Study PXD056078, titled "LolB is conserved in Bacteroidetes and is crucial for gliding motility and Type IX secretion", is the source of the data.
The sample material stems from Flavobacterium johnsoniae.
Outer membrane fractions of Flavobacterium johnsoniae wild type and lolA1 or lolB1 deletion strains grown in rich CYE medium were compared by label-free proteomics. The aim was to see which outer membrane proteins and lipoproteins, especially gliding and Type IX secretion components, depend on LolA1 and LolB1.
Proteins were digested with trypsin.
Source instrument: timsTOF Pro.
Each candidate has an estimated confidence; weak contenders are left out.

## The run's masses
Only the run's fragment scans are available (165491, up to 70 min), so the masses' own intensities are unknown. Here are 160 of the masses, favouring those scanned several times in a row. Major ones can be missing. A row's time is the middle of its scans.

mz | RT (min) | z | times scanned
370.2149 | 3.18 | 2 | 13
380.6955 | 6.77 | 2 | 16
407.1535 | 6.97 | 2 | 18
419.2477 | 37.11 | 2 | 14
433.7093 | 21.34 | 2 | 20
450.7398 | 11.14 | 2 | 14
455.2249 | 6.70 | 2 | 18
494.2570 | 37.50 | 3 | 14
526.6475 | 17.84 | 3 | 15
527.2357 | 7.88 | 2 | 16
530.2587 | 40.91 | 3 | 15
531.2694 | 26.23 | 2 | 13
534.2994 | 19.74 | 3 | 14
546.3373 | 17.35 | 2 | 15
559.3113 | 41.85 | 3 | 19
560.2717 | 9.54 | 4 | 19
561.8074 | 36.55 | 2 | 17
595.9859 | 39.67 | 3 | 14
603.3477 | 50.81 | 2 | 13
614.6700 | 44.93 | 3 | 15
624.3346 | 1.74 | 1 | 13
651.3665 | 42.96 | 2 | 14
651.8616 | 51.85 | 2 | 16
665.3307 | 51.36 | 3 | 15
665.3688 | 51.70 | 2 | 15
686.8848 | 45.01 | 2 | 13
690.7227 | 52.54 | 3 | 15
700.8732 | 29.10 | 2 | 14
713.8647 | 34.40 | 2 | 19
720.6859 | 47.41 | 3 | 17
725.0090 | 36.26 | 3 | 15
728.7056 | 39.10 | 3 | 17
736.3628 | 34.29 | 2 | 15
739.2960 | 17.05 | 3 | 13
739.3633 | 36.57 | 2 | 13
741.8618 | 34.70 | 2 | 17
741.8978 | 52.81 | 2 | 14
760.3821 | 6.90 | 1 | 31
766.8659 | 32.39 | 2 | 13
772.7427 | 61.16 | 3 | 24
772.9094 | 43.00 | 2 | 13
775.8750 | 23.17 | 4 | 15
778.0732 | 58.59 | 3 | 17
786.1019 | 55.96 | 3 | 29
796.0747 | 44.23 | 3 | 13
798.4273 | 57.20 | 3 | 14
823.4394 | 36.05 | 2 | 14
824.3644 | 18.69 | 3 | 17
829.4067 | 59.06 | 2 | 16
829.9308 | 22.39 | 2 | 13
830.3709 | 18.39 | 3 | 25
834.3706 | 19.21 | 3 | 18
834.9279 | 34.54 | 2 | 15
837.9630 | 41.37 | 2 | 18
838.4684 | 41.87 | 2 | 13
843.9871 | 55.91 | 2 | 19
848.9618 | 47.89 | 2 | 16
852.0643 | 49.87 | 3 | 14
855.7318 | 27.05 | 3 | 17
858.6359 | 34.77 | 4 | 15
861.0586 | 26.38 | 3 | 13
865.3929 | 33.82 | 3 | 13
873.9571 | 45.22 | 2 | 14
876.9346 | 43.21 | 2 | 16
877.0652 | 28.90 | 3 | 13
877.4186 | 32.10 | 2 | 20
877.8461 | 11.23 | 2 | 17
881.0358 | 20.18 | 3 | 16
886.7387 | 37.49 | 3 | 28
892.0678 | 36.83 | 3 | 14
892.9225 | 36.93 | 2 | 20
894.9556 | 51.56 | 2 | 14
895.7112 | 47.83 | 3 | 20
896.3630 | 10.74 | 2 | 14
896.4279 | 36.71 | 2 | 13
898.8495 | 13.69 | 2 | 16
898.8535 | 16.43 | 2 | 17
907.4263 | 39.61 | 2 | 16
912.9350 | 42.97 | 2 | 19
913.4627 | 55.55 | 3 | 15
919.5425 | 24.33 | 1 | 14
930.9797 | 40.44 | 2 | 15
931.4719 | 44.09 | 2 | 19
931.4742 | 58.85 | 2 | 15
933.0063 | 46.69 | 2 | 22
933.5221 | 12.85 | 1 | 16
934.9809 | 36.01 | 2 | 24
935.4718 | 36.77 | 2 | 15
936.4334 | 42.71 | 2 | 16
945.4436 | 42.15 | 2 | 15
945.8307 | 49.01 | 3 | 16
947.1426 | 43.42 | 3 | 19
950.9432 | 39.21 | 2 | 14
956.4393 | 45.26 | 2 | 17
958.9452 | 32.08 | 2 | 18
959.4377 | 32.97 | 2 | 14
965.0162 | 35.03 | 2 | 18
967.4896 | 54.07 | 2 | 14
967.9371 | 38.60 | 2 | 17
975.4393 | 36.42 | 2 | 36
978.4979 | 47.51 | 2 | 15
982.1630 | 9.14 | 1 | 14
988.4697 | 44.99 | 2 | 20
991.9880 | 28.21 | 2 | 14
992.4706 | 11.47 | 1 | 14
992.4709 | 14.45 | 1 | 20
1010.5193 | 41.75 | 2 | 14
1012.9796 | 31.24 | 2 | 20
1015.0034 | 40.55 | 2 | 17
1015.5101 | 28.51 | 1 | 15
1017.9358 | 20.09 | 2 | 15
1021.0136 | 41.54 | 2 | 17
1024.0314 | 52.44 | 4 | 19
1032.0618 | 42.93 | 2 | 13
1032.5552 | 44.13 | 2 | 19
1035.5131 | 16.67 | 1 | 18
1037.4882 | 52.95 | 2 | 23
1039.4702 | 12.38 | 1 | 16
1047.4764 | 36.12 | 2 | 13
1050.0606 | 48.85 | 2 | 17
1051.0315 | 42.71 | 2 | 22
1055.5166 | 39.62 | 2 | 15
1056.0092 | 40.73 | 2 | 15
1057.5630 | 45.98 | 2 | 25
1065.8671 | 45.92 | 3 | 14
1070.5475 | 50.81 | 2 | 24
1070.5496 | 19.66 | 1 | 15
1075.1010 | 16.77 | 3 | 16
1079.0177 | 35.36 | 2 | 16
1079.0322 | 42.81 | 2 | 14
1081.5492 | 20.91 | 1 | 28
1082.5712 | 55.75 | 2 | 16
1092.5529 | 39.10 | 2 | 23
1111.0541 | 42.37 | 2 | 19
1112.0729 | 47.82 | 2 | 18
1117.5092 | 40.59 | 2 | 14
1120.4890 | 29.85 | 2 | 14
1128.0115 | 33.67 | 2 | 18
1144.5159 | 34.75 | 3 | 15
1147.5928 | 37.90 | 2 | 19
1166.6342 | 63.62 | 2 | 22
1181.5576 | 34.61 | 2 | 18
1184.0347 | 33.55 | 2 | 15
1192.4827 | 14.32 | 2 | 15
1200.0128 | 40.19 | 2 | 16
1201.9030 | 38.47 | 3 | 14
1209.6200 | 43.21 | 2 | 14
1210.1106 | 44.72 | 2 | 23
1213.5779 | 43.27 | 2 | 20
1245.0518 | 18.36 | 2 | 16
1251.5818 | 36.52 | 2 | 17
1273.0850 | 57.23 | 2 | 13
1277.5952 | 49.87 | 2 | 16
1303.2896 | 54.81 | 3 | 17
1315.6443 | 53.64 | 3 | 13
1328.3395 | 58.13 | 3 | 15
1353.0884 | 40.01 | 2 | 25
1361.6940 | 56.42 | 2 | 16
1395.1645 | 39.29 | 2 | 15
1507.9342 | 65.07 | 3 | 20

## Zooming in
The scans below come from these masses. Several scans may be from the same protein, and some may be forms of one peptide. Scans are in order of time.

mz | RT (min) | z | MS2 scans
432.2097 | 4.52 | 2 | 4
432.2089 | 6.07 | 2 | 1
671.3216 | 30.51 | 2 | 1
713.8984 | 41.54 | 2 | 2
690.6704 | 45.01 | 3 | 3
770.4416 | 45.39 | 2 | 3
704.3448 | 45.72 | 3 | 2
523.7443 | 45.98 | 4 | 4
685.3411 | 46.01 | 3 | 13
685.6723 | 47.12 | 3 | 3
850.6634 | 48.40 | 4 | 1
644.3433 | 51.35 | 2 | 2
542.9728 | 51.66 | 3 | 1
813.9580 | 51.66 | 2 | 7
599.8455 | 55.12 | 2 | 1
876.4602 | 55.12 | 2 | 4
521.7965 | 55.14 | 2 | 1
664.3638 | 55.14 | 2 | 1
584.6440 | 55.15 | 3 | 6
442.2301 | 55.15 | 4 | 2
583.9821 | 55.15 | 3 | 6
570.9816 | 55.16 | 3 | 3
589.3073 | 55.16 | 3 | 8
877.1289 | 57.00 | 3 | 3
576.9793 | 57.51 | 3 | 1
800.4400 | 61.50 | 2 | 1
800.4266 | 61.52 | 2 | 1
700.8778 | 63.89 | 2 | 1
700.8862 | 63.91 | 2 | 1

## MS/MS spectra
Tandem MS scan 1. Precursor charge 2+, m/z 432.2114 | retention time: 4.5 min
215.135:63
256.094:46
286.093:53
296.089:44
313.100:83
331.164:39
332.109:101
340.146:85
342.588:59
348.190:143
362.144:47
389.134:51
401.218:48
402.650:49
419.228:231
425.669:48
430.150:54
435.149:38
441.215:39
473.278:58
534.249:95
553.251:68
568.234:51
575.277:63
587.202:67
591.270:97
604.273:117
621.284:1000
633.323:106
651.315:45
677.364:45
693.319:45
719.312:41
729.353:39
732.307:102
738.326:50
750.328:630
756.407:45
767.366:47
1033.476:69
Hits:
* LESDASNK, probability 0.99
Protein: Ferritin (Fjoh_0690, A5FM49)
Peak labels: 348.190 (y3), 419.228 (y4), 534.249 (y5), 621.284 (y6), 750.328 (y7), 331.164 (y3-17), 401.218 (y4-18), 732.307 (y7-18), 215.135 (a2), 332.109 (ESD internal)

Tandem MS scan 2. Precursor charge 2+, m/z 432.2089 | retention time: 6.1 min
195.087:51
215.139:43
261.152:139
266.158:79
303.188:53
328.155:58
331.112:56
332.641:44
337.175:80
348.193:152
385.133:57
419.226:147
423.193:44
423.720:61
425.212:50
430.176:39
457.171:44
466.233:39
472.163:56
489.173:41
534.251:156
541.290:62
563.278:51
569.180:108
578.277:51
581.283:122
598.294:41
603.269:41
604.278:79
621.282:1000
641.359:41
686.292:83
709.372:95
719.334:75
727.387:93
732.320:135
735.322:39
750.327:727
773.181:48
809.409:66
The same precursor as scan 1, but 2 min later. Recurring here: scan 1's y3, y4, y5, y6 and y7.
Hits:
* LESDASNK, probability 0.99
Protein: Ferritin (Fjoh_0690, A5FM49)
Peak labels: 261.152 (y2), 348.193 (y3), 419.226 (y4), 534.251 (y5), 621.282 (y6), 750.327 (y7), 603.269 (b6), 732.320 (y7-18), 215.139 (a2)

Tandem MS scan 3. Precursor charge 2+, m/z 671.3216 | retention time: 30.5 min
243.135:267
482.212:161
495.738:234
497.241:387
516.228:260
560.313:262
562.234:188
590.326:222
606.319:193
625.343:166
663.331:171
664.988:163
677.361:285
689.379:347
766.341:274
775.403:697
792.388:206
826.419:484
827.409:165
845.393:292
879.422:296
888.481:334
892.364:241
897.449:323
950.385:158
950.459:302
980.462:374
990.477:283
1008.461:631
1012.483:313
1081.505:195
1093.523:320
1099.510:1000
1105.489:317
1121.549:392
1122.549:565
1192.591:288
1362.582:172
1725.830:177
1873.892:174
Against scan 1, this peptide measures about 478.22 Da heavier. Moved by the same mass: that scan's y3 to 826.419 (y7 here), y4 to 897.449 (y8 here), y5 to 1012.483 (y9 here), y6 to 1099.510 (y10 here).
Hits:
* LESDASNKYLAM, probability 0.99
Protein: Ferritin (Fjoh_0690, A5FM49)
Peak labels: 497.241 (y4), 625.343 (y5), 826.419 (y7), 897.449 (y8), 1012.483 (y9), 1099.510 (y10), 243.135 (b2), 516.228 (b5), 845.393 (b8), 1008.461 (b9), 1121.549 (b10), 1192.591 (b11), 879.422 (y8-18), 1081.505 (y10-18), 495.738 (b9-18^2+)

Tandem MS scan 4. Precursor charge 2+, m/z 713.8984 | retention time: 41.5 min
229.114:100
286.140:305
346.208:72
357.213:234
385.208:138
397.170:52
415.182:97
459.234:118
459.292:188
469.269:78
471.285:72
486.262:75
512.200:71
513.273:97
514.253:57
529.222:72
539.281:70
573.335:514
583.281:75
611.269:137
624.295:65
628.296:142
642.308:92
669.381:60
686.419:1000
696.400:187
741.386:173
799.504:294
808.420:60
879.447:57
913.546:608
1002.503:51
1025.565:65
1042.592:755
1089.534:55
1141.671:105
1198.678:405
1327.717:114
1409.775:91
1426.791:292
Hits:
* VEGVENILNLQAK, probability 0.99
Protein: Ferritin (Fjoh_0690, A5FM49)
Peak labels: 346.208 (y3), 459.292 (y4), 573.335 (y5), 686.419 (y6), 799.504 (y7), 913.546 (y8), 1042.592 (y9), 1198.678 (y11), 1327.717 (y12), 286.140 (b3), 385.208 (b4), 514.253 (b5), 628.296 (b6), 1025.565 (y9-17), 611.269 (b6-17), 357.213 (a4), 1426.791 (precursor), 415.182 (EGVE internal)

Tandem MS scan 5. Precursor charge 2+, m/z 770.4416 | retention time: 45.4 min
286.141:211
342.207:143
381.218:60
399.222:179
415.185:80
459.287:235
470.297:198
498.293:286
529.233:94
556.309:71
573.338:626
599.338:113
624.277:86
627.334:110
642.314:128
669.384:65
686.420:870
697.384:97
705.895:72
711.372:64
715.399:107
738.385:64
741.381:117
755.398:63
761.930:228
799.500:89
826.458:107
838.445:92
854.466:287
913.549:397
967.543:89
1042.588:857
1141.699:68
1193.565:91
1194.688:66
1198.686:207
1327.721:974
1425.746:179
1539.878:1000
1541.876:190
Compared with scan 4, this peptide measures about 113.09 Da heavier. Shared peaks include scan 4's y4, y5, y6, y7, y8, y9, y11 and y12. Moved by the same mass: scan 4's b3 to 399.222 (b4 here), b4 to 498.293 (b5 here), b5 to 627.334 (b6 here), b6 to 741.381 (b7 here).
Hits:
* LVEGVENILNLQAK, probability 0.99
Protein: Ferritin (Fjoh_0690, A5FM49)
Peak labels: 459.287 (y4), 573.338 (y5), 686.420 (y6), 799.500 (y7), 913.549 (y8), 1042.588 (y9), 1198.686 (y11), 1327.721 (y12), 342.207 (b3), 399.222 (b4), 498.293 (b5), 627.334 (b6), 741.381 (b7), 854.466 (b8), 967.543 (b9), 1194.688 (b11), 556.309 (y5-17), 669.384 (y6-17), 381.218 (b4-18), 470.297 (a5), 599.338 (a6), 761.930 (precursor-17^2+), 1539.878 (precursor), 286.141 (VEG internal), 415.185 (EGVE internal)

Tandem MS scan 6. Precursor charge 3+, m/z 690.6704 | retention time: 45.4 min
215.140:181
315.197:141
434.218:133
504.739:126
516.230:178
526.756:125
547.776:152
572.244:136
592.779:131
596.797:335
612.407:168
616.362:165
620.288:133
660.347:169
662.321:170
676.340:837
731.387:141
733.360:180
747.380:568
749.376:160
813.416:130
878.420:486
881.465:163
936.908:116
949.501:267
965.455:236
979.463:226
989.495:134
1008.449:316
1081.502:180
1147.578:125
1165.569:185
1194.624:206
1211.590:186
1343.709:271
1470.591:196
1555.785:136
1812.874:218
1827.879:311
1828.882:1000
Compared with scan 3, this peptide measures about 728.36 Da heavier. The peaks in common include that scan's b5 and b9. Shifted by that mass: scan 3's y10 to 1827.879 (y16 here).
Hits:
* LESDASNKYLAM[Oxidation]AAWLDR, probability 0.75
* LESDASNKYLAMAAW[Oxidation]LDR, probability 0.15
The doubt is over which residue is modified.
Protein: Ferritin (Fjoh_0690, A5FM49)
Peak labels (first sequence): 660.347 (y5), 731.387 (y6), 878.420 (y7), 813.416 (y14^2+), 1827.879 (y16), 516.230 (b5), 1008.449 (b9), 504.739 (b9^2+), 596.797 (b11^2+), 215.140 (a2)

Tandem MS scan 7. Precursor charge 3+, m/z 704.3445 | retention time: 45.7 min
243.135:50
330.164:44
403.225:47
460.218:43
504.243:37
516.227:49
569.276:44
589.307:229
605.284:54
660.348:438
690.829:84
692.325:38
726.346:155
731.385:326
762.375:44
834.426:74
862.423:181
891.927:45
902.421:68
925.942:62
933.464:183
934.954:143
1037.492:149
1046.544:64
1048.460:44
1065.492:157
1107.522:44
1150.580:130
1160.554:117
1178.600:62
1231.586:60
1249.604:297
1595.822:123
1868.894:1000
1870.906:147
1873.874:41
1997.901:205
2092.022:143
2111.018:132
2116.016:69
Relative to scan 3, the neutral mass is about 769.38 Da heavier. The peaks in common include that scan's b2 and b5. Moved by the same mass: scan 3's y7 to 1595.822 (y13 here), y10 to 1868.894 (y16 here).
Hits:
* LESDASNK[Carbamidomethyl]YLAMAAWLDR, probability 0.70
Protein: Ferritin (Fjoh_0690, A5FM49), if the peptide is right
Peak labels: 403.225 (y3), 589.307 (y4), 660.348 (y5), 731.385 (y6), 862.423 (y7), 933.464 (y8), 1046.544 (y9), 1595.822 (y13), 1868.894 (y16), 934.954 (y16^2+), 1997.901 (y17), 243.135 (b2), 330.164 (b3), 516.227 (b5), 902.421 (b8), 1065.492 (b9), 1249.604 (b11), 690.829 (b12^2+), 726.346 (b13^2+), 925.942 (y16-18^2+), 1048.460 (b9-17), 1160.554 (b10-18), 1231.586 (b11-18), 1037.492 (a9), 2111.018 (precursor)

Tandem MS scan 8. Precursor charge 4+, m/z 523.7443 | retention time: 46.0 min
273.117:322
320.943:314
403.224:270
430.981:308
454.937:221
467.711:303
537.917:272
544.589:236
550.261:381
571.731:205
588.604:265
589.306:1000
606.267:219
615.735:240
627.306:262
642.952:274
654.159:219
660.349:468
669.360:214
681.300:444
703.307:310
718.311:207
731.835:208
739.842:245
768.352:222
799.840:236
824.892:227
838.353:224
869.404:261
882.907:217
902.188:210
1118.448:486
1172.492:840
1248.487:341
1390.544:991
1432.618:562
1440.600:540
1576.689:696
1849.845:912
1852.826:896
Hits:
* LESDASNKYLAMAAWLDR and a potassium ion in place of a proton (+37.956 Da), position not fixed by the fragments, probability 0.40
Protein: Ferritin (Fjoh_0690, A5FM49), if the peptide is right
Peak labels: 403.224 (y3), 589.306 (y4), 660.349 (y5), 669.360 (y11^2+), 1849.845 (y16), 681.300 (b12^2+), 1432.618 (b13), 273.117 (y2-17), 571.731 (b10-17^2+)

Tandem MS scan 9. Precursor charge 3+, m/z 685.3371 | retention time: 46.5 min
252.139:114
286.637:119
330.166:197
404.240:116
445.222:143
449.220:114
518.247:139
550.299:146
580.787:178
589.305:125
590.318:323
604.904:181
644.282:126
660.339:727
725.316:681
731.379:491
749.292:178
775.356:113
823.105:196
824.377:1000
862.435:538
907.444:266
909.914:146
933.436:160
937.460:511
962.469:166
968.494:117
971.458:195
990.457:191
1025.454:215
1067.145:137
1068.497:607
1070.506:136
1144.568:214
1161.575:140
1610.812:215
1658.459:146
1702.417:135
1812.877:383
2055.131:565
Hits:
* LESDASNKYLAMAAWLDR, probability 0.90
Protein: Ferritin (Fjoh_0690, A5FM49)
Peak labels: 589.305 (y4), 660.339 (y5), 731.379 (y6), 862.435 (y7), 330.166 (b3), 990.457 (b9-18)

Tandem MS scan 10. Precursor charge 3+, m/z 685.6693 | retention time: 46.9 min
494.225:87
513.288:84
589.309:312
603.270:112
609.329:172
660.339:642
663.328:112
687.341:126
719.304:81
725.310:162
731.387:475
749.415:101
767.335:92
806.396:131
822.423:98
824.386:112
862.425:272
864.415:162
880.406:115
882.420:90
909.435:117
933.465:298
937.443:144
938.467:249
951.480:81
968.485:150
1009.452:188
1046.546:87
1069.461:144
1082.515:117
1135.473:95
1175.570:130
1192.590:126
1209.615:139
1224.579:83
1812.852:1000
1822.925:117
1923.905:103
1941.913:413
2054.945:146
Against scan 9, this peptide measures about 1.00 Da heavier. Shared peaks include that scan's y4, y5, y6 and y7.
Hits:
* LESDASN[Deamidated]KYLAMAAWLDR, probability 0.55
* LESDASNKYLAMAAWLDR selected as M+1, probability 0.30
The extra dalton could be deamidation or an isotope peak.
Protein: Ferritin (Fjoh_0690, A5FM49)
Peak labels (first sequence): 589.309 (y4), 660.339 (y5), 731.387 (y6), 862.425 (y7), 933.465 (y8), 1046.546 (y9), 1209.615 (y10), 1812.852 (y16), 1941.913 (y17), 603.270 (b6), 1009.452 (b9), 1192.590 (y10-17), 1923.905 (y17-18), 1175.570 (b11-18), 494.225 (SN[Deamidated]KY internal)

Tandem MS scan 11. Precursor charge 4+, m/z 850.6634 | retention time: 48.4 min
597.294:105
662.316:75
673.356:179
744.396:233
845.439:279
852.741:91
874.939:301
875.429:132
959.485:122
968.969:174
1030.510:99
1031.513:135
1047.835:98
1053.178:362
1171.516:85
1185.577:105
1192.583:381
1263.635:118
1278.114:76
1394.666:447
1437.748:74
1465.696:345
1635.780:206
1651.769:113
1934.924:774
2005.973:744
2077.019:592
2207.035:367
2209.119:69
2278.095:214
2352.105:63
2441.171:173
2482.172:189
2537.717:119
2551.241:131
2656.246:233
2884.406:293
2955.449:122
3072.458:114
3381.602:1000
Against scan 9, the neutral mass is about 1345.64 Da heavier. Shifted by that mass: that scan's y4 to 1934.924 (y16 here), y5 to 2005.973 (y17 here), y6 to 2077.019 (y18 here).
Hits:
* LESDASNKYLAMAAWLDRNGYANTASYLYK, probability 0.99
Protein: Ferritin (Fjoh_0690, A5FM49)
Peak labels: 673.356 (y5), 744.396 (y6), 845.439 (y7), 959.485 (y8), 1030.510 (y9), 597.294 (y10^2+), 1635.780 (y14), 874.939 (y15^2+), 1934.924 (y16), 2005.973 (y17), 2077.019 (y18), 2884.406 (y25), 2955.449 (y26), 1053.178 (y28^3+), 1192.583 (b11), 662.316 (b12^2+), 1394.666 (b13), 1465.696 (b14), 1651.769 (b15), 2207.035 (b20), 1185.577 (b21^2+), 2441.171 (b22), 1278.114 (b23^2+), 2656.246 (b24), 2352.105 (b21-18), 3072.458 (b28-18)

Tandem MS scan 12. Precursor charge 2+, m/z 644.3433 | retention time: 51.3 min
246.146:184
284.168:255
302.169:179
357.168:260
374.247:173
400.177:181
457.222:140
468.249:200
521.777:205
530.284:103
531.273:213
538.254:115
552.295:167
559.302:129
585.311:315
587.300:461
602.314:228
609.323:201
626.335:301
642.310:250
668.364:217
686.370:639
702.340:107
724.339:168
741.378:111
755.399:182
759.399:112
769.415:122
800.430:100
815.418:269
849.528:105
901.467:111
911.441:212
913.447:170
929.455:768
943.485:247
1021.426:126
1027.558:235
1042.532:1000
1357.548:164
Hits:
* TSLVEGVENILN, probability 0.99
Protein: Ferritin (Fjoh_0690, A5FM49)
Peak labels: 246.146 (y2), 602.314 (y5), 302.169 (b3), 530.284 (b5), 587.300 (b6), 686.370 (b7), 815.418 (b8), 929.455 (b9), 1042.532 (b10), 741.378 (y7-17), 668.364 (b7-18), 911.441 (b9-18)

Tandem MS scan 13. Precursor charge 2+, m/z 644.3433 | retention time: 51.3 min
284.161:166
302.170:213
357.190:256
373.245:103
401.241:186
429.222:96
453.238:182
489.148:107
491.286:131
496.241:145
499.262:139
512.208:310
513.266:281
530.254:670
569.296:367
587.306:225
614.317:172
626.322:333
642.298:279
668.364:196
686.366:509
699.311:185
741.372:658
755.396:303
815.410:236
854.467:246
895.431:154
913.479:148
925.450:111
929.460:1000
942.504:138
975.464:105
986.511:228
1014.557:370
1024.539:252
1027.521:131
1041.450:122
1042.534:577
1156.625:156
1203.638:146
Same precursor as scan 12 and at about the same time. Recurring here: that scan's b3, b6, b7, b8, b9 and b10.
Hits:
* TSLVEGVENILN, probability 0.99
Protein: Ferritin (Fjoh_0690, A5FM49)
Peak labels: 986.511 (y9), 302.170 (b3), 401.241 (b4), 587.306 (b6), 686.366 (b7), 815.410 (b8), 929.460 (b9), 1042.534 (b10), 741.372 (y7-17), 284.161 (b3-18), 569.296 (b6-18), 668.364 (b7-18), 1024.539 (b10-18), 373.245 (a4)

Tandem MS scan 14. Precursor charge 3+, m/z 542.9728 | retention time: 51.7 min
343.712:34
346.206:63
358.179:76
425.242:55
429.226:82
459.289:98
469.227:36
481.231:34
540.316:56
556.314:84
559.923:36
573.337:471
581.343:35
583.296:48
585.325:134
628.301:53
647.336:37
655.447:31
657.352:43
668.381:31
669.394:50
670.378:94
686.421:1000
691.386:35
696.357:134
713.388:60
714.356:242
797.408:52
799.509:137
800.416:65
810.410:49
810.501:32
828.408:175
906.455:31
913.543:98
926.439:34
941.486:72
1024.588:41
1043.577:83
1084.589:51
Relative to scan 5, the neutral mass is about 87.03 Da heavier. Shared peaks include that scan's y4, y5, y6, y7 and y8. Moved by the same mass: scan 5's b3 to 429.226 (b4 here), b5 to 585.325 (b6 here), b6 to 714.356 (b7 here), b7 to 828.408 (b8 here), b8 to 941.486 (b9 here).
Hits:
* SLVEGVENILNLQAK, probability 0.99
Protein: Ferritin (Fjoh_0690, A5FM49)
Peak labels: 346.206 (y3), 459.289 (y4), 573.337 (y5), 686.421 (y6), 343.712 (y6^2+), 799.509 (y7), 913.543 (y8), 429.226 (b4), 585.325 (b6), 714.356 (b7), 828.408 (b8), 941.486 (b9), 556.314 (y5-17), 669.394 (y6-17), 1024.588 (y9-18), 696.357 (b7-18), 810.410 (b8-18), 800.416 (a8)

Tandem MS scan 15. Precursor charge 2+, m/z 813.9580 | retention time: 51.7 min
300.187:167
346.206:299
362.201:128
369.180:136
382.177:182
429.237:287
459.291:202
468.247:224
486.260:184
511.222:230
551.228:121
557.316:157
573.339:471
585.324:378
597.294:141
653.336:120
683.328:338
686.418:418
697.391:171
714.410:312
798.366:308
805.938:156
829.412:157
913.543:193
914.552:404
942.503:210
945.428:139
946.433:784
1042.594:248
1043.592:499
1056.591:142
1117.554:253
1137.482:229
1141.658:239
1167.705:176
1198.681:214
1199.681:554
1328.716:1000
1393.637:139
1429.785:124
The same neutral mass as scan 14, in a different charge state and at about the same time. Shared peaks include scan 14's b4, b6, y3, y4, y5, y6 and y8.
Hits:
* SLVEGVENILNLQAK, probability 0.99
Protein: Ferritin (Fjoh_0690, A5FM49)
Peak labels: 346.206 (y3), 459.291 (y4), 573.339 (y5), 686.418 (y6), 913.543 (y8), 1042.594 (y9), 1141.658 (y10), 1198.681 (y11), 300.187 (b3), 429.237 (b4), 486.260 (b5), 585.324 (b6), 468.247 (b5-18)

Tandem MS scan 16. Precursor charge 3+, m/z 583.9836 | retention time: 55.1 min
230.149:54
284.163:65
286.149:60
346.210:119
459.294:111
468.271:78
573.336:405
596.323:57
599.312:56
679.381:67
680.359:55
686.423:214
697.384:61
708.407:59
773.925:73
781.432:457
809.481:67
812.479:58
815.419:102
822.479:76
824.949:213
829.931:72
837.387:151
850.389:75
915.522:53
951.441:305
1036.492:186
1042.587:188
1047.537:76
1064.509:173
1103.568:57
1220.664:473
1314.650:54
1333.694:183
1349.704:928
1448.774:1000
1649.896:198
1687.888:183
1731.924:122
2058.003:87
Hits: unassigned

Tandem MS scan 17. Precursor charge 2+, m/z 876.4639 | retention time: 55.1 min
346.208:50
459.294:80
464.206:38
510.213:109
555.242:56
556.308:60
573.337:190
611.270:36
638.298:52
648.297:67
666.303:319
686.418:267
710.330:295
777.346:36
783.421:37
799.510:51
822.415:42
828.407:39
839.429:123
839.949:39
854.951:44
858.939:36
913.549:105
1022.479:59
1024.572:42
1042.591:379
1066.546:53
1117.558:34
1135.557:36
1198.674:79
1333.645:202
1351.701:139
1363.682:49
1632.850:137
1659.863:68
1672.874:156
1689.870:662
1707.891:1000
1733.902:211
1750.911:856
Against scan 15, the neutral mass is about 125.01 Da heavier. Recurring here: scan 15's y3, y4, y5, y6, y8, y9 and y11. Moved by the same mass: scan 15's b5 to 611.270 (b6 here), b6 to 710.330 (b7 here).
Hits:
* TSLVEGVENILNLQAK with an aluminium ion in place of three protons (+23.958 Da); the site is not settled, probability 0.90
Protein: Ferritin (Fjoh_0690, A5FM49)
Peak labels: 346.208 (y3), 459.294 (y4), 573.337 (y5), 686.418 (y6), 799.510 (y7), 913.549 (y8), 1042.591 (y9), 1198.674 (y11), 1351.701 (y12), 611.270 (b6), 710.330 (b7), 556.308 (y5-17), 1024.572 (y9-18), 1333.645 (y12-18), 1632.850 (y15-18)

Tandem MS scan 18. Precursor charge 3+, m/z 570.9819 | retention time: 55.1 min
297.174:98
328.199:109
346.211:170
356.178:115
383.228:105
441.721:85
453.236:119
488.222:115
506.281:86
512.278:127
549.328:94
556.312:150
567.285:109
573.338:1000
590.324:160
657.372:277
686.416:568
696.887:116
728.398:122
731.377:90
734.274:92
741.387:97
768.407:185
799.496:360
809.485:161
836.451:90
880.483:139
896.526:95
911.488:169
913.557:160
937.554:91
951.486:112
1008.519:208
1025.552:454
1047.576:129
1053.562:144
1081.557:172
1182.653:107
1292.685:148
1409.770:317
Hits:
* TSLVEGVEN[Ammonia-loss]ILNLQAK, probability 0.35
Protein: Ferritin (Fjoh_0690, A5FM49), if the peptide is right
Peak labels: 346.211 (y3), 573.338 (y5), 686.416 (y6), 799.496 (y7), 896.526 (y8), 1025.552 (y9), 1409.770 (y13), 328.199 (y3-18), 556.312 (y5-17), 1292.685 (y12-18), 383.228 (b4-18), 512.278 (b5-18), 453.236 (EN[Ammonia-loss]IL internal)

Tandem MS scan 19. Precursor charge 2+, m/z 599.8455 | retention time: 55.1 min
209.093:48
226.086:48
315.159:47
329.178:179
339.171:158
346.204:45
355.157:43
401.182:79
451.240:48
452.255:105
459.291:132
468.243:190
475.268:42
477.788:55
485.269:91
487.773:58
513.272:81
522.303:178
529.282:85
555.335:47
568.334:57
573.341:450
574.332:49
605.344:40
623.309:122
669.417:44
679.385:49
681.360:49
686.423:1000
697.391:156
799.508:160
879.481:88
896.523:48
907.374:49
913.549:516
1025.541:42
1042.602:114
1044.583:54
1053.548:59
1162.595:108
Relative to scan 4, the neutral mass is about 228.11 Da lighter. Shared peaks include that scan's y3, y4, y5, y6, y7, y8 and y9.
Hits:
* GVENILNLQAK, probability 0.99
Protein: Ferritin (Fjoh_0690, A5FM49)
Peak labels: 346.204 (y3), 459.291 (y4), 573.341 (y5), 686.423 (y6), 799.508 (y7), 913.549 (y8), 1042.602 (y9), 513.272 (b5), 329.178 (y3-17), 896.523 (y8-17)

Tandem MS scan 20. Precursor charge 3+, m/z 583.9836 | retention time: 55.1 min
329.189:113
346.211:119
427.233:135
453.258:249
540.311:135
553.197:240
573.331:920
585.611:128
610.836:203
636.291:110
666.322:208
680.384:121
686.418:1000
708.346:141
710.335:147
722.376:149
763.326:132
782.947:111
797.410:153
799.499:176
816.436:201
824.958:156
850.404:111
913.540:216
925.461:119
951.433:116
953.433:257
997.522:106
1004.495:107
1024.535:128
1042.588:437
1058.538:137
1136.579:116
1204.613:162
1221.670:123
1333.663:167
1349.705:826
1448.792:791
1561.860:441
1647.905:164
Against scan 17, the neutral mass is about 1.98 Da lighter. The peaks in common include scan 17's y3, y5, y6, y7, y8 and y9. Shifted by that mass: scan 17's b7 to 708.346, y12 to 1349.705.
Hits:
* TSLVEGVENILNLQAK + a sodium ion in place of a proton (+21.982 Da) (site open), probability 0.90
Protein: Ferritin (Fjoh_0690, A5FM49)
Peak labels: 346.211 (y3), 573.331 (y5), 686.418 (y6), 799.499 (y7), 913.540 (y8), 1042.588 (y9), 1349.705 (y12), 1448.792 (y13), 1561.860 (y14), 824.958 (y15^2+), 708.346 (b7), 951.433 (b9), 816.436 (y15-17^2+)

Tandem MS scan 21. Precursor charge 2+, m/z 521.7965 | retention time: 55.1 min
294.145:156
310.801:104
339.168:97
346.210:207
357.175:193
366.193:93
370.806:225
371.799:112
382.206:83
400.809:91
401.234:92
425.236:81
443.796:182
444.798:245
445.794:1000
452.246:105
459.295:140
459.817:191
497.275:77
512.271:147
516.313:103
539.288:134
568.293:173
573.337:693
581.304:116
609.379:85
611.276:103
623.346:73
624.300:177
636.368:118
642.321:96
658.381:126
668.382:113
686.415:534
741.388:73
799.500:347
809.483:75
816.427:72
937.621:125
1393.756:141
Against scan 19, this peptide measures about 156.10 Da lighter. Recurring here: scan 19's y3, y4, y5, y6 and y7. Moved by the same mass: scan 19's b5 to 357.175 (b3 here).
Hits:
* ENILNLQAK, probability 0.99
Protein: Ferritin (Fjoh_0690, A5FM49)
Peak labels: 346.210 (y3), 459.295 (y4), 573.337 (y5), 686.415 (y6), 799.500 (y7), 357.175 (b3), 339.168 (b3-18), 452.246 (b4-18)

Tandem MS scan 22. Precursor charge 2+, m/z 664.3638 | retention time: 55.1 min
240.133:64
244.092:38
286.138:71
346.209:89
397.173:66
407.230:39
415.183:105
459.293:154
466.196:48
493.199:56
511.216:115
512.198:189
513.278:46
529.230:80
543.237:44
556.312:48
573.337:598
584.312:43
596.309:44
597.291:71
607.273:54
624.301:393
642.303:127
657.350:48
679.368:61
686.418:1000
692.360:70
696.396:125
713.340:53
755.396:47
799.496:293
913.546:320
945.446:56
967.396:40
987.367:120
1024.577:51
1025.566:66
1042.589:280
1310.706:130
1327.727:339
Relative to scan 4, the neutral mass is about 99.07 Da lighter. Shared peaks include that scan's y3, y4, y5, y6, y7, y8 and y9. Moved by the same mass: scan 4's b4 to 286.138 (b3 here), b5 to 415.183 (b4 here), b6 to 529.230 (b5 here).
Hits:
* EGVENILNLQAK, probability 0.99
Protein: Ferritin (Fjoh_0690, A5FM49)
Peak labels: 346.209 (y3), 459.293 (y4), 573.337 (y5), 686.418 (y6), 799.496 (y7), 913.546 (y8), 1042.589 (y9), 286.138 (b3), 415.183 (b4), 529.230 (b5), 642.303 (b6), 755.396 (b7), 556.312 (y5-17), 1024.577 (y9-18), 1025.566 (y9-17), 513.278 (y9-17^2+), 397.173 (b4-18), 511.216 (b5-18), 512.198 (b5-17), 624.301 (b6-18), 1327.727 (precursor), 244.092 (EN internal)

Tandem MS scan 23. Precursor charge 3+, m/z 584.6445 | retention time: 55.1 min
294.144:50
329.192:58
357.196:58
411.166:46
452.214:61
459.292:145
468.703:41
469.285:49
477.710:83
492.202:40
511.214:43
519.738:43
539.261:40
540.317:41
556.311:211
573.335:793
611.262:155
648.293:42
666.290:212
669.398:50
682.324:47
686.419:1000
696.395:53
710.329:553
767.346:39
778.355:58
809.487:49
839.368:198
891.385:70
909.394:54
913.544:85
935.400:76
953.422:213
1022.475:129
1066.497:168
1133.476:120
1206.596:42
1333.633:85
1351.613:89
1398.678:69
Hits:
* TSLVEGVENILNLQAK with an aluminium ion in place of three protons (+23.958 Da) (unlocalised), probability 0.40
Protein: Ferritin (Fjoh_0690, A5FM49), if the peptide is right
Peak labels: 459.292 (y4), 573.335 (y5), 686.419 (y6), 913.544 (y8), 611.262 (b6), 710.329 (b7), 839.368 (b8), 953.422 (b9), 1066.497 (b10), 556.311 (y5-17), 669.398 (y6-17), 935.400 (b9-18)

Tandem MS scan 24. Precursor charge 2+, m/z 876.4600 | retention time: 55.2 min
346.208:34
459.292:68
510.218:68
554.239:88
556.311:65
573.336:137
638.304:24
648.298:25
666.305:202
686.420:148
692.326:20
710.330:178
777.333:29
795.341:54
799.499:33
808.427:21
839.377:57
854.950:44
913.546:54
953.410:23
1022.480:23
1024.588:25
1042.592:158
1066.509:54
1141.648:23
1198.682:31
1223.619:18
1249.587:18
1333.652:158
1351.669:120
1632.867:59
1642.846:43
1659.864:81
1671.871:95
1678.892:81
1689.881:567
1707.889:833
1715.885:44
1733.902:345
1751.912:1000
Same precursor as scan 17 and at about the same time. Recurring here: scan 17's y3, y4, y5, y6, y7, y8, y9 and y11.
Hits:
* TSLVEGVENILNLQAK + an aluminium ion in place of three protons (+23.958 Da) (site open), probability 0.90
Protein: Ferritin (Fjoh_0690, A5FM49)
Peak labels: 346.208 (y3), 459.292 (y4), 573.336 (y5), 686.420 (y6), 799.499 (y7), 913.546 (y8), 1042.592 (y9), 1141.648 (y10), 1198.682 (y11), 1351.669 (y12), 554.239 (b5), 710.330 (b7), 839.377 (b8), 953.410 (b9), 1066.509 (b10), 556.311 (y5-17), 1024.588 (y9-18), 1333.652 (y12-18), 1632.867 (y15-18), 692.326 (b7-18), 1751.912 (precursor)

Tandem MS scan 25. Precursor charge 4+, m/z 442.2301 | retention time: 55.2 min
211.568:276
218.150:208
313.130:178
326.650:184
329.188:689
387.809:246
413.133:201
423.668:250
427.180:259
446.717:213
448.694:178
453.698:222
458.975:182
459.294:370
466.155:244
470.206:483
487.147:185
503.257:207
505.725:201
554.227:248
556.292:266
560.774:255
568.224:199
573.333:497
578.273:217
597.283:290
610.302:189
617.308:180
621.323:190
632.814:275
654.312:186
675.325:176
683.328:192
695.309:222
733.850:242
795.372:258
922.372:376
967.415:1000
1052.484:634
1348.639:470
Hits:
* TSLVEGVENILNLQAK plus a calcium ion in place of two protons (+37.947 Da), site not determined, probability 0.40
Protein: Ferritin (Fjoh_0690, A5FM49), if the peptide is right
Peak labels: 218.150 (y2), 459.294 (y4), 573.333 (y5), 683.328 (y12^2+), 568.224 (b5), 967.415 (b9), 329.188 (y3-17), 1348.639 (y12-17)

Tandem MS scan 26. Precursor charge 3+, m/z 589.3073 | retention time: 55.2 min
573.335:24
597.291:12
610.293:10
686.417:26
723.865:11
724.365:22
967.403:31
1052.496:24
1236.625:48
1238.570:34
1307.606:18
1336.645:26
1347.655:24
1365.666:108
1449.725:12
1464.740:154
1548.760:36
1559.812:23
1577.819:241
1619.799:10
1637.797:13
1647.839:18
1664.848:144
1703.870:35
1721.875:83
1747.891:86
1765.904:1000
Relative to scan 17, the neutral mass is about 13.99 Da heavier. Recurring here: scan 17's y5 and y6. Shifted by that mass: that scan's y12 to 1365.666.
Hits:
* TSLVEGVENILNLQAK plus a potassium ion in place of a proton (+37.956 Da), site not determined, probability 0.90
Protein: Ferritin (Fjoh_0690, A5FM49)
Peak labels: 573.335 (y5), 686.417 (y6), 1236.625 (y11), 1365.666 (y12), 1464.740 (y13), 1577.819 (y14), 1664.848 (y15), 967.403 (b9), 1307.606 (b12), 1548.760 (b14), 1619.799 (b15), 610.293 (y11-17^2+), 1347.655 (y12-18), 723.865 (y13-18^2+), 724.365 (y13-17^2+), 1559.812 (y14-18), 1647.839 (y15-17), 1765.904 (precursor)

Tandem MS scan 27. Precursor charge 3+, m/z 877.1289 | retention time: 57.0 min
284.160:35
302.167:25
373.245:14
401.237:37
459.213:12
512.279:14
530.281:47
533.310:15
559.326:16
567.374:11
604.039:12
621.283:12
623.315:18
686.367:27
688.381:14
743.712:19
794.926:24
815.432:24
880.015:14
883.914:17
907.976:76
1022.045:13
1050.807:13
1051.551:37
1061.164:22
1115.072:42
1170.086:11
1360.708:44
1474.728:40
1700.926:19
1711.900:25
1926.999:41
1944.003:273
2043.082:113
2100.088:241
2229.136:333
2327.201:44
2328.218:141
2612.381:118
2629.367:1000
Hits:
* TSLVEGVENILNLQAK[Carbamidomethyl]LESDASNK, probability 0.35
Protein: Ferritin (Fjoh_0690, A5FM49), if the peptide is right
Peak labels: 621.283 (y6), 1360.708 (y12), 1474.728 (y13), 1700.926 (y15), 907.976 (y16^2+), 1944.003 (y17), 2043.082 (y18), 1022.045 (y18^2+), 2100.088 (y19), 2229.136 (y20), 1115.072 (y20^2+), 2328.218 (y21), 302.167 (b3), 401.237 (b4), 530.281 (b5), 686.367 (b7), 1926.999 (y17-17), 284.160 (b3-18), 512.279 (b5-18), 373.245 (a4), 2629.367 (precursor)

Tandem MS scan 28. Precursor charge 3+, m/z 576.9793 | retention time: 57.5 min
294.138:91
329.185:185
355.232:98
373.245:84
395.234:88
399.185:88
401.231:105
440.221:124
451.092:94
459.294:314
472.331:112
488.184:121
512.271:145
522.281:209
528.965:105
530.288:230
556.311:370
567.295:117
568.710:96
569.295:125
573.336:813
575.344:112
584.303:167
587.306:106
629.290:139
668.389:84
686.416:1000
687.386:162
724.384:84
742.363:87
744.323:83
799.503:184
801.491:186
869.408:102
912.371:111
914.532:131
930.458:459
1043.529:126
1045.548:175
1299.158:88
Compared with scan 20, this peptide measures about 21.01 Da lighter. Shared peaks include scan 20's y5, y6 and y7.
Hits:
* TSLVEGVEN[Deamidated]ILNLQAK, probability 0.99
Protein: Ferritin (Fjoh_0690, A5FM49)
Peak labels: 459.294 (y4), 573.336 (y5), 686.416 (y6), 799.503 (y7), 914.532 (y8), 530.288 (b5), 587.306 (b6), 930.458 (b9), 1043.529 (b10), 329.185 (y3-17), 556.311 (y5-17), 512.271 (b5-18), 569.295 (b6-18)

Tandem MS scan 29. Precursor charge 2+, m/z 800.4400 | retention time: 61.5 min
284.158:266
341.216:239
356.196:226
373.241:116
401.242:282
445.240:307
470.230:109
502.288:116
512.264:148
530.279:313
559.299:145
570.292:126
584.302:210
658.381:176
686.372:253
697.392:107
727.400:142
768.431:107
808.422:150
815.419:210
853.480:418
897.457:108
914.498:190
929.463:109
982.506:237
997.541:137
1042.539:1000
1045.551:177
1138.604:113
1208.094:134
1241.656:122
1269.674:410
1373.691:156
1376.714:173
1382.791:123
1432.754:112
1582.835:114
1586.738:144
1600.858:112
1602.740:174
Compared with scan 12, the neutral mass is about 312.19 Da heavier. Shared peaks include that scan's b5, b7, b8, b9 and b10. Moved by the same mass: that scan's y5 to 914.498 (y8 here).
Hits:
* TSLVEGVENILNLQA, probability 0.99
Protein: Ferritin (Fjoh_0690, A5FM49)
Peak labels: 445.240 (y4), 914.498 (y8), 401.242 (b4), 530.279 (b5), 686.372 (b7), 815.419 (b8), 929.463 (b9), 1042.539 (b10), 1269.674 (b12), 768.431 (y7-17), 284.158 (b3-18), 1138.604 (b11-17), 502.288 (a5), 658.381 (a7), 356.196 (NLQ internal)

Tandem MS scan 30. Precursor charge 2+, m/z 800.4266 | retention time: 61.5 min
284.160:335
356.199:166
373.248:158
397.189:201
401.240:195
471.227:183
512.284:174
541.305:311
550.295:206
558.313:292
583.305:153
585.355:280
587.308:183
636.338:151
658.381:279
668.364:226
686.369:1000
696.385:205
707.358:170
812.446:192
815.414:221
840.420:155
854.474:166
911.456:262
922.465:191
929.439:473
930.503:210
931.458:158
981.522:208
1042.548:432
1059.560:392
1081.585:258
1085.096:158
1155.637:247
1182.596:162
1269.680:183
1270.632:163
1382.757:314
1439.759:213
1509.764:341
Same precursor as scan 29 and at about the same time. Shared peaks include scan 29's b4, b7, b8, b10 and b12.
Hits:
* TSLVEGVENILNLQA, probability 0.99
Protein: Ferritin (Fjoh_0690, A5FM49)
Peak labels: 401.240 (b4), 587.308 (b6), 686.369 (b7), 815.414 (b8), 929.439 (b9), 1042.548 (b10), 1155.637 (b11), 1269.680 (b12), 1382.757 (b13), 541.305 (y5-17), 1182.596 (y11-17), 284.160 (b3-18), 668.364 (b7-18), 911.456 (b9-18), 373.248 (a4), 658.381 (a7)

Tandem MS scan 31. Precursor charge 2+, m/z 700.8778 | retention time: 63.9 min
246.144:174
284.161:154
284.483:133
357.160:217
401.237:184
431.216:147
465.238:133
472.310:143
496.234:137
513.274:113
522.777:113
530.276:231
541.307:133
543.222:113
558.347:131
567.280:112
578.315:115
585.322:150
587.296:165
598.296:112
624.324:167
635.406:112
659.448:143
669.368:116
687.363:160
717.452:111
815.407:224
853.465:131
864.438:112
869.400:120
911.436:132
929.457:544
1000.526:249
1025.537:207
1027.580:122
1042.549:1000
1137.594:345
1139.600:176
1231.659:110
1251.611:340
Compared with scan 12, the neutral mass is about 113.07 Da heavier. Recurring here: that scan's b5, b6, b8, b9 and b10.
Hits:
* TSLVEGVENILNL, probability 0.90
Protein: Ferritin (Fjoh_0690, A5FM49)
Peak labels: 246.144 (y2), 472.310 (y4), 1000.526 (y9), 401.237 (b4), 530.276 (b5), 587.296 (b6), 815.407 (b8), 929.457 (b9), 1042.549 (b10), 853.465 (y8-18), 284.161 (b3-18), 911.436 (b9-18), 1137.594 (b11-18)

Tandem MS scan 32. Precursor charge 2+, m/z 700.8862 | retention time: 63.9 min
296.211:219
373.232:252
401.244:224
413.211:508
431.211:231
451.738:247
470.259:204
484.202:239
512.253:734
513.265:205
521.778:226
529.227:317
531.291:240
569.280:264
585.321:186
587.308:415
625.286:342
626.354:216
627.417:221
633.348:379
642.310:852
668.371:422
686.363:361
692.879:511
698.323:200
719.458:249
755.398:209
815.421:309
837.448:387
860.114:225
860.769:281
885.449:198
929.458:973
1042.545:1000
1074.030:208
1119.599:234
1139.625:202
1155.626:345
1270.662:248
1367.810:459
Same precursor as scan 31 and at about the same time. Recurring here: that scan's b4, b6, b8, b9 and b10.
Hits:
* TSLVEGVENILNL, probability 0.99
Protein: Ferritin (Fjoh_0690, A5FM49)
Peak labels: 401.244 (b4), 587.308 (b6), 686.363 (b7), 815.421 (b8), 929.458 (b9), 1042.545 (b10), 1155.626 (b11), 668.371 (b7-18), 470.259 (ENIL internal)

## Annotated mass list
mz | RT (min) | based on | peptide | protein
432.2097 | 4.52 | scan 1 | LESDASNK | Ferritin (A5FM49)
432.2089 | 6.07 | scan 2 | LESDASNK | Ferritin (A5FM49)
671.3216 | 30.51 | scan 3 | LESDASNKYLAM | Ferritin (A5FM49)
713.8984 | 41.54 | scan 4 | VEGVENILNLQAK | Ferritin (A5FM49)
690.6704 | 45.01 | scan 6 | LESDASNKYLAM[Oxidation]AAWLDR (site uncertain) | Ferritin (A5FM49)
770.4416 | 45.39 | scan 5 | LVEGVENILNLQAK | Ferritin (A5FM49)
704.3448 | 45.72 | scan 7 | LESDASNK[Carbamidomethyl]YLAMAAWLDR (uncertain) | Ferritin (A5FM49), if the peptide is right
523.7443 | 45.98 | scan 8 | LESDASNKYLAMAAWLDR with a potassium ion in place of a proton (+37.956 Da) (unlocalised) (only a guess) | Ferritin (A5FM49), if the peptide is right
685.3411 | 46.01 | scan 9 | LESDASNKYLAMAAWLDR | Ferritin (A5FM49)
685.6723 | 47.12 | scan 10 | LESDASN[Deamidated]KYLAMAAWLDR (uncertain) | Ferritin (A5FM49)
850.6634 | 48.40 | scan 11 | LESDASNKYLAMAAWLDRNGYANTASYLYK | Ferritin (A5FM49)
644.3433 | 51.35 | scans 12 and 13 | TSLVEGVENILN | Ferritin (A5FM49)
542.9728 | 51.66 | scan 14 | SLVEGVENILNLQAK | Ferritin (A5FM49)
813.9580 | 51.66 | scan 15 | SLVEGVENILNLQAK | Ferritin (A5FM49)
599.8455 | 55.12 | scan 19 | GVENILNLQAK | Ferritin (A5FM49)
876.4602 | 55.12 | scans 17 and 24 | TSLVEGVENILNLQAK and an aluminium ion in place of three protons (+23.958 Da), position not fixed by the fragments | Ferritin (A5FM49)
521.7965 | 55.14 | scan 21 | ENILNLQAK | Ferritin (A5FM49)
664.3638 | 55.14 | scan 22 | EGVENILNLQAK | Ferritin (A5FM49)
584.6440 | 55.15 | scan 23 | TSLVEGVENILNLQAK, carrying an aluminium ion in place of three protons (+23.958 Da) at an undetermined site (only a guess) | Ferritin (A5FM49), if the peptide is right
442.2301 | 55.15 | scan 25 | TSLVEGVENILNLQAK with a calcium ion in place of two protons (+37.947 Da) (unlocalised) (only a guess) | Ferritin (A5FM49), if the peptide is right
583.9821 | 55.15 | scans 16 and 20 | TSLVEGVENILNLQAK plus a sodium ion in place of a proton (+21.982 Da), site not determined | Ferritin (A5FM49)
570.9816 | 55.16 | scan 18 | TSLVEGVEN[Ammonia-loss]ILNLQAK (only a guess) | Ferritin (A5FM49), if the peptide is right
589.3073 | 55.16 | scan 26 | TSLVEGVENILNLQAK + a potassium ion in place of a proton (+37.956 Da) (site open) | Ferritin (A5FM49)
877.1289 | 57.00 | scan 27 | TSLVEGVENILNLQAK[Carbamidomethyl]LESDASNK (only a guess) | Ferritin (A5FM49), if the peptide is right
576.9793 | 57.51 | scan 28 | TSLVEGVEN[Deamidated]ILNLQAK | Ferritin (A5FM49)
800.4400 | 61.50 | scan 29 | TSLVEGVENILNLQA | Ferritin (A5FM49)
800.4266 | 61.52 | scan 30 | TSLVEGVENILNLQA | Ferritin (A5FM49)
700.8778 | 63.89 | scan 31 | TSLVEGVENILNL | Ferritin (A5FM49)
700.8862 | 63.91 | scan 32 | TSLVEGVENILNL | Ferritin (A5FM49)

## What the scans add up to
- Scans 1, 2, 3, 4, 5, 6, 9, 10, 11, 12, 13, 14, 15, 17, 19, 20, 21, 22, 24, 26, 28, 29, 30, 31 and 32: 14 peptides of Ferritin (Fjoh_0690, A5FM49). These scans cover residues 9-54 of its 172 residues. Scans 7, 8, 18, 23, 25 and 27 may belong here too.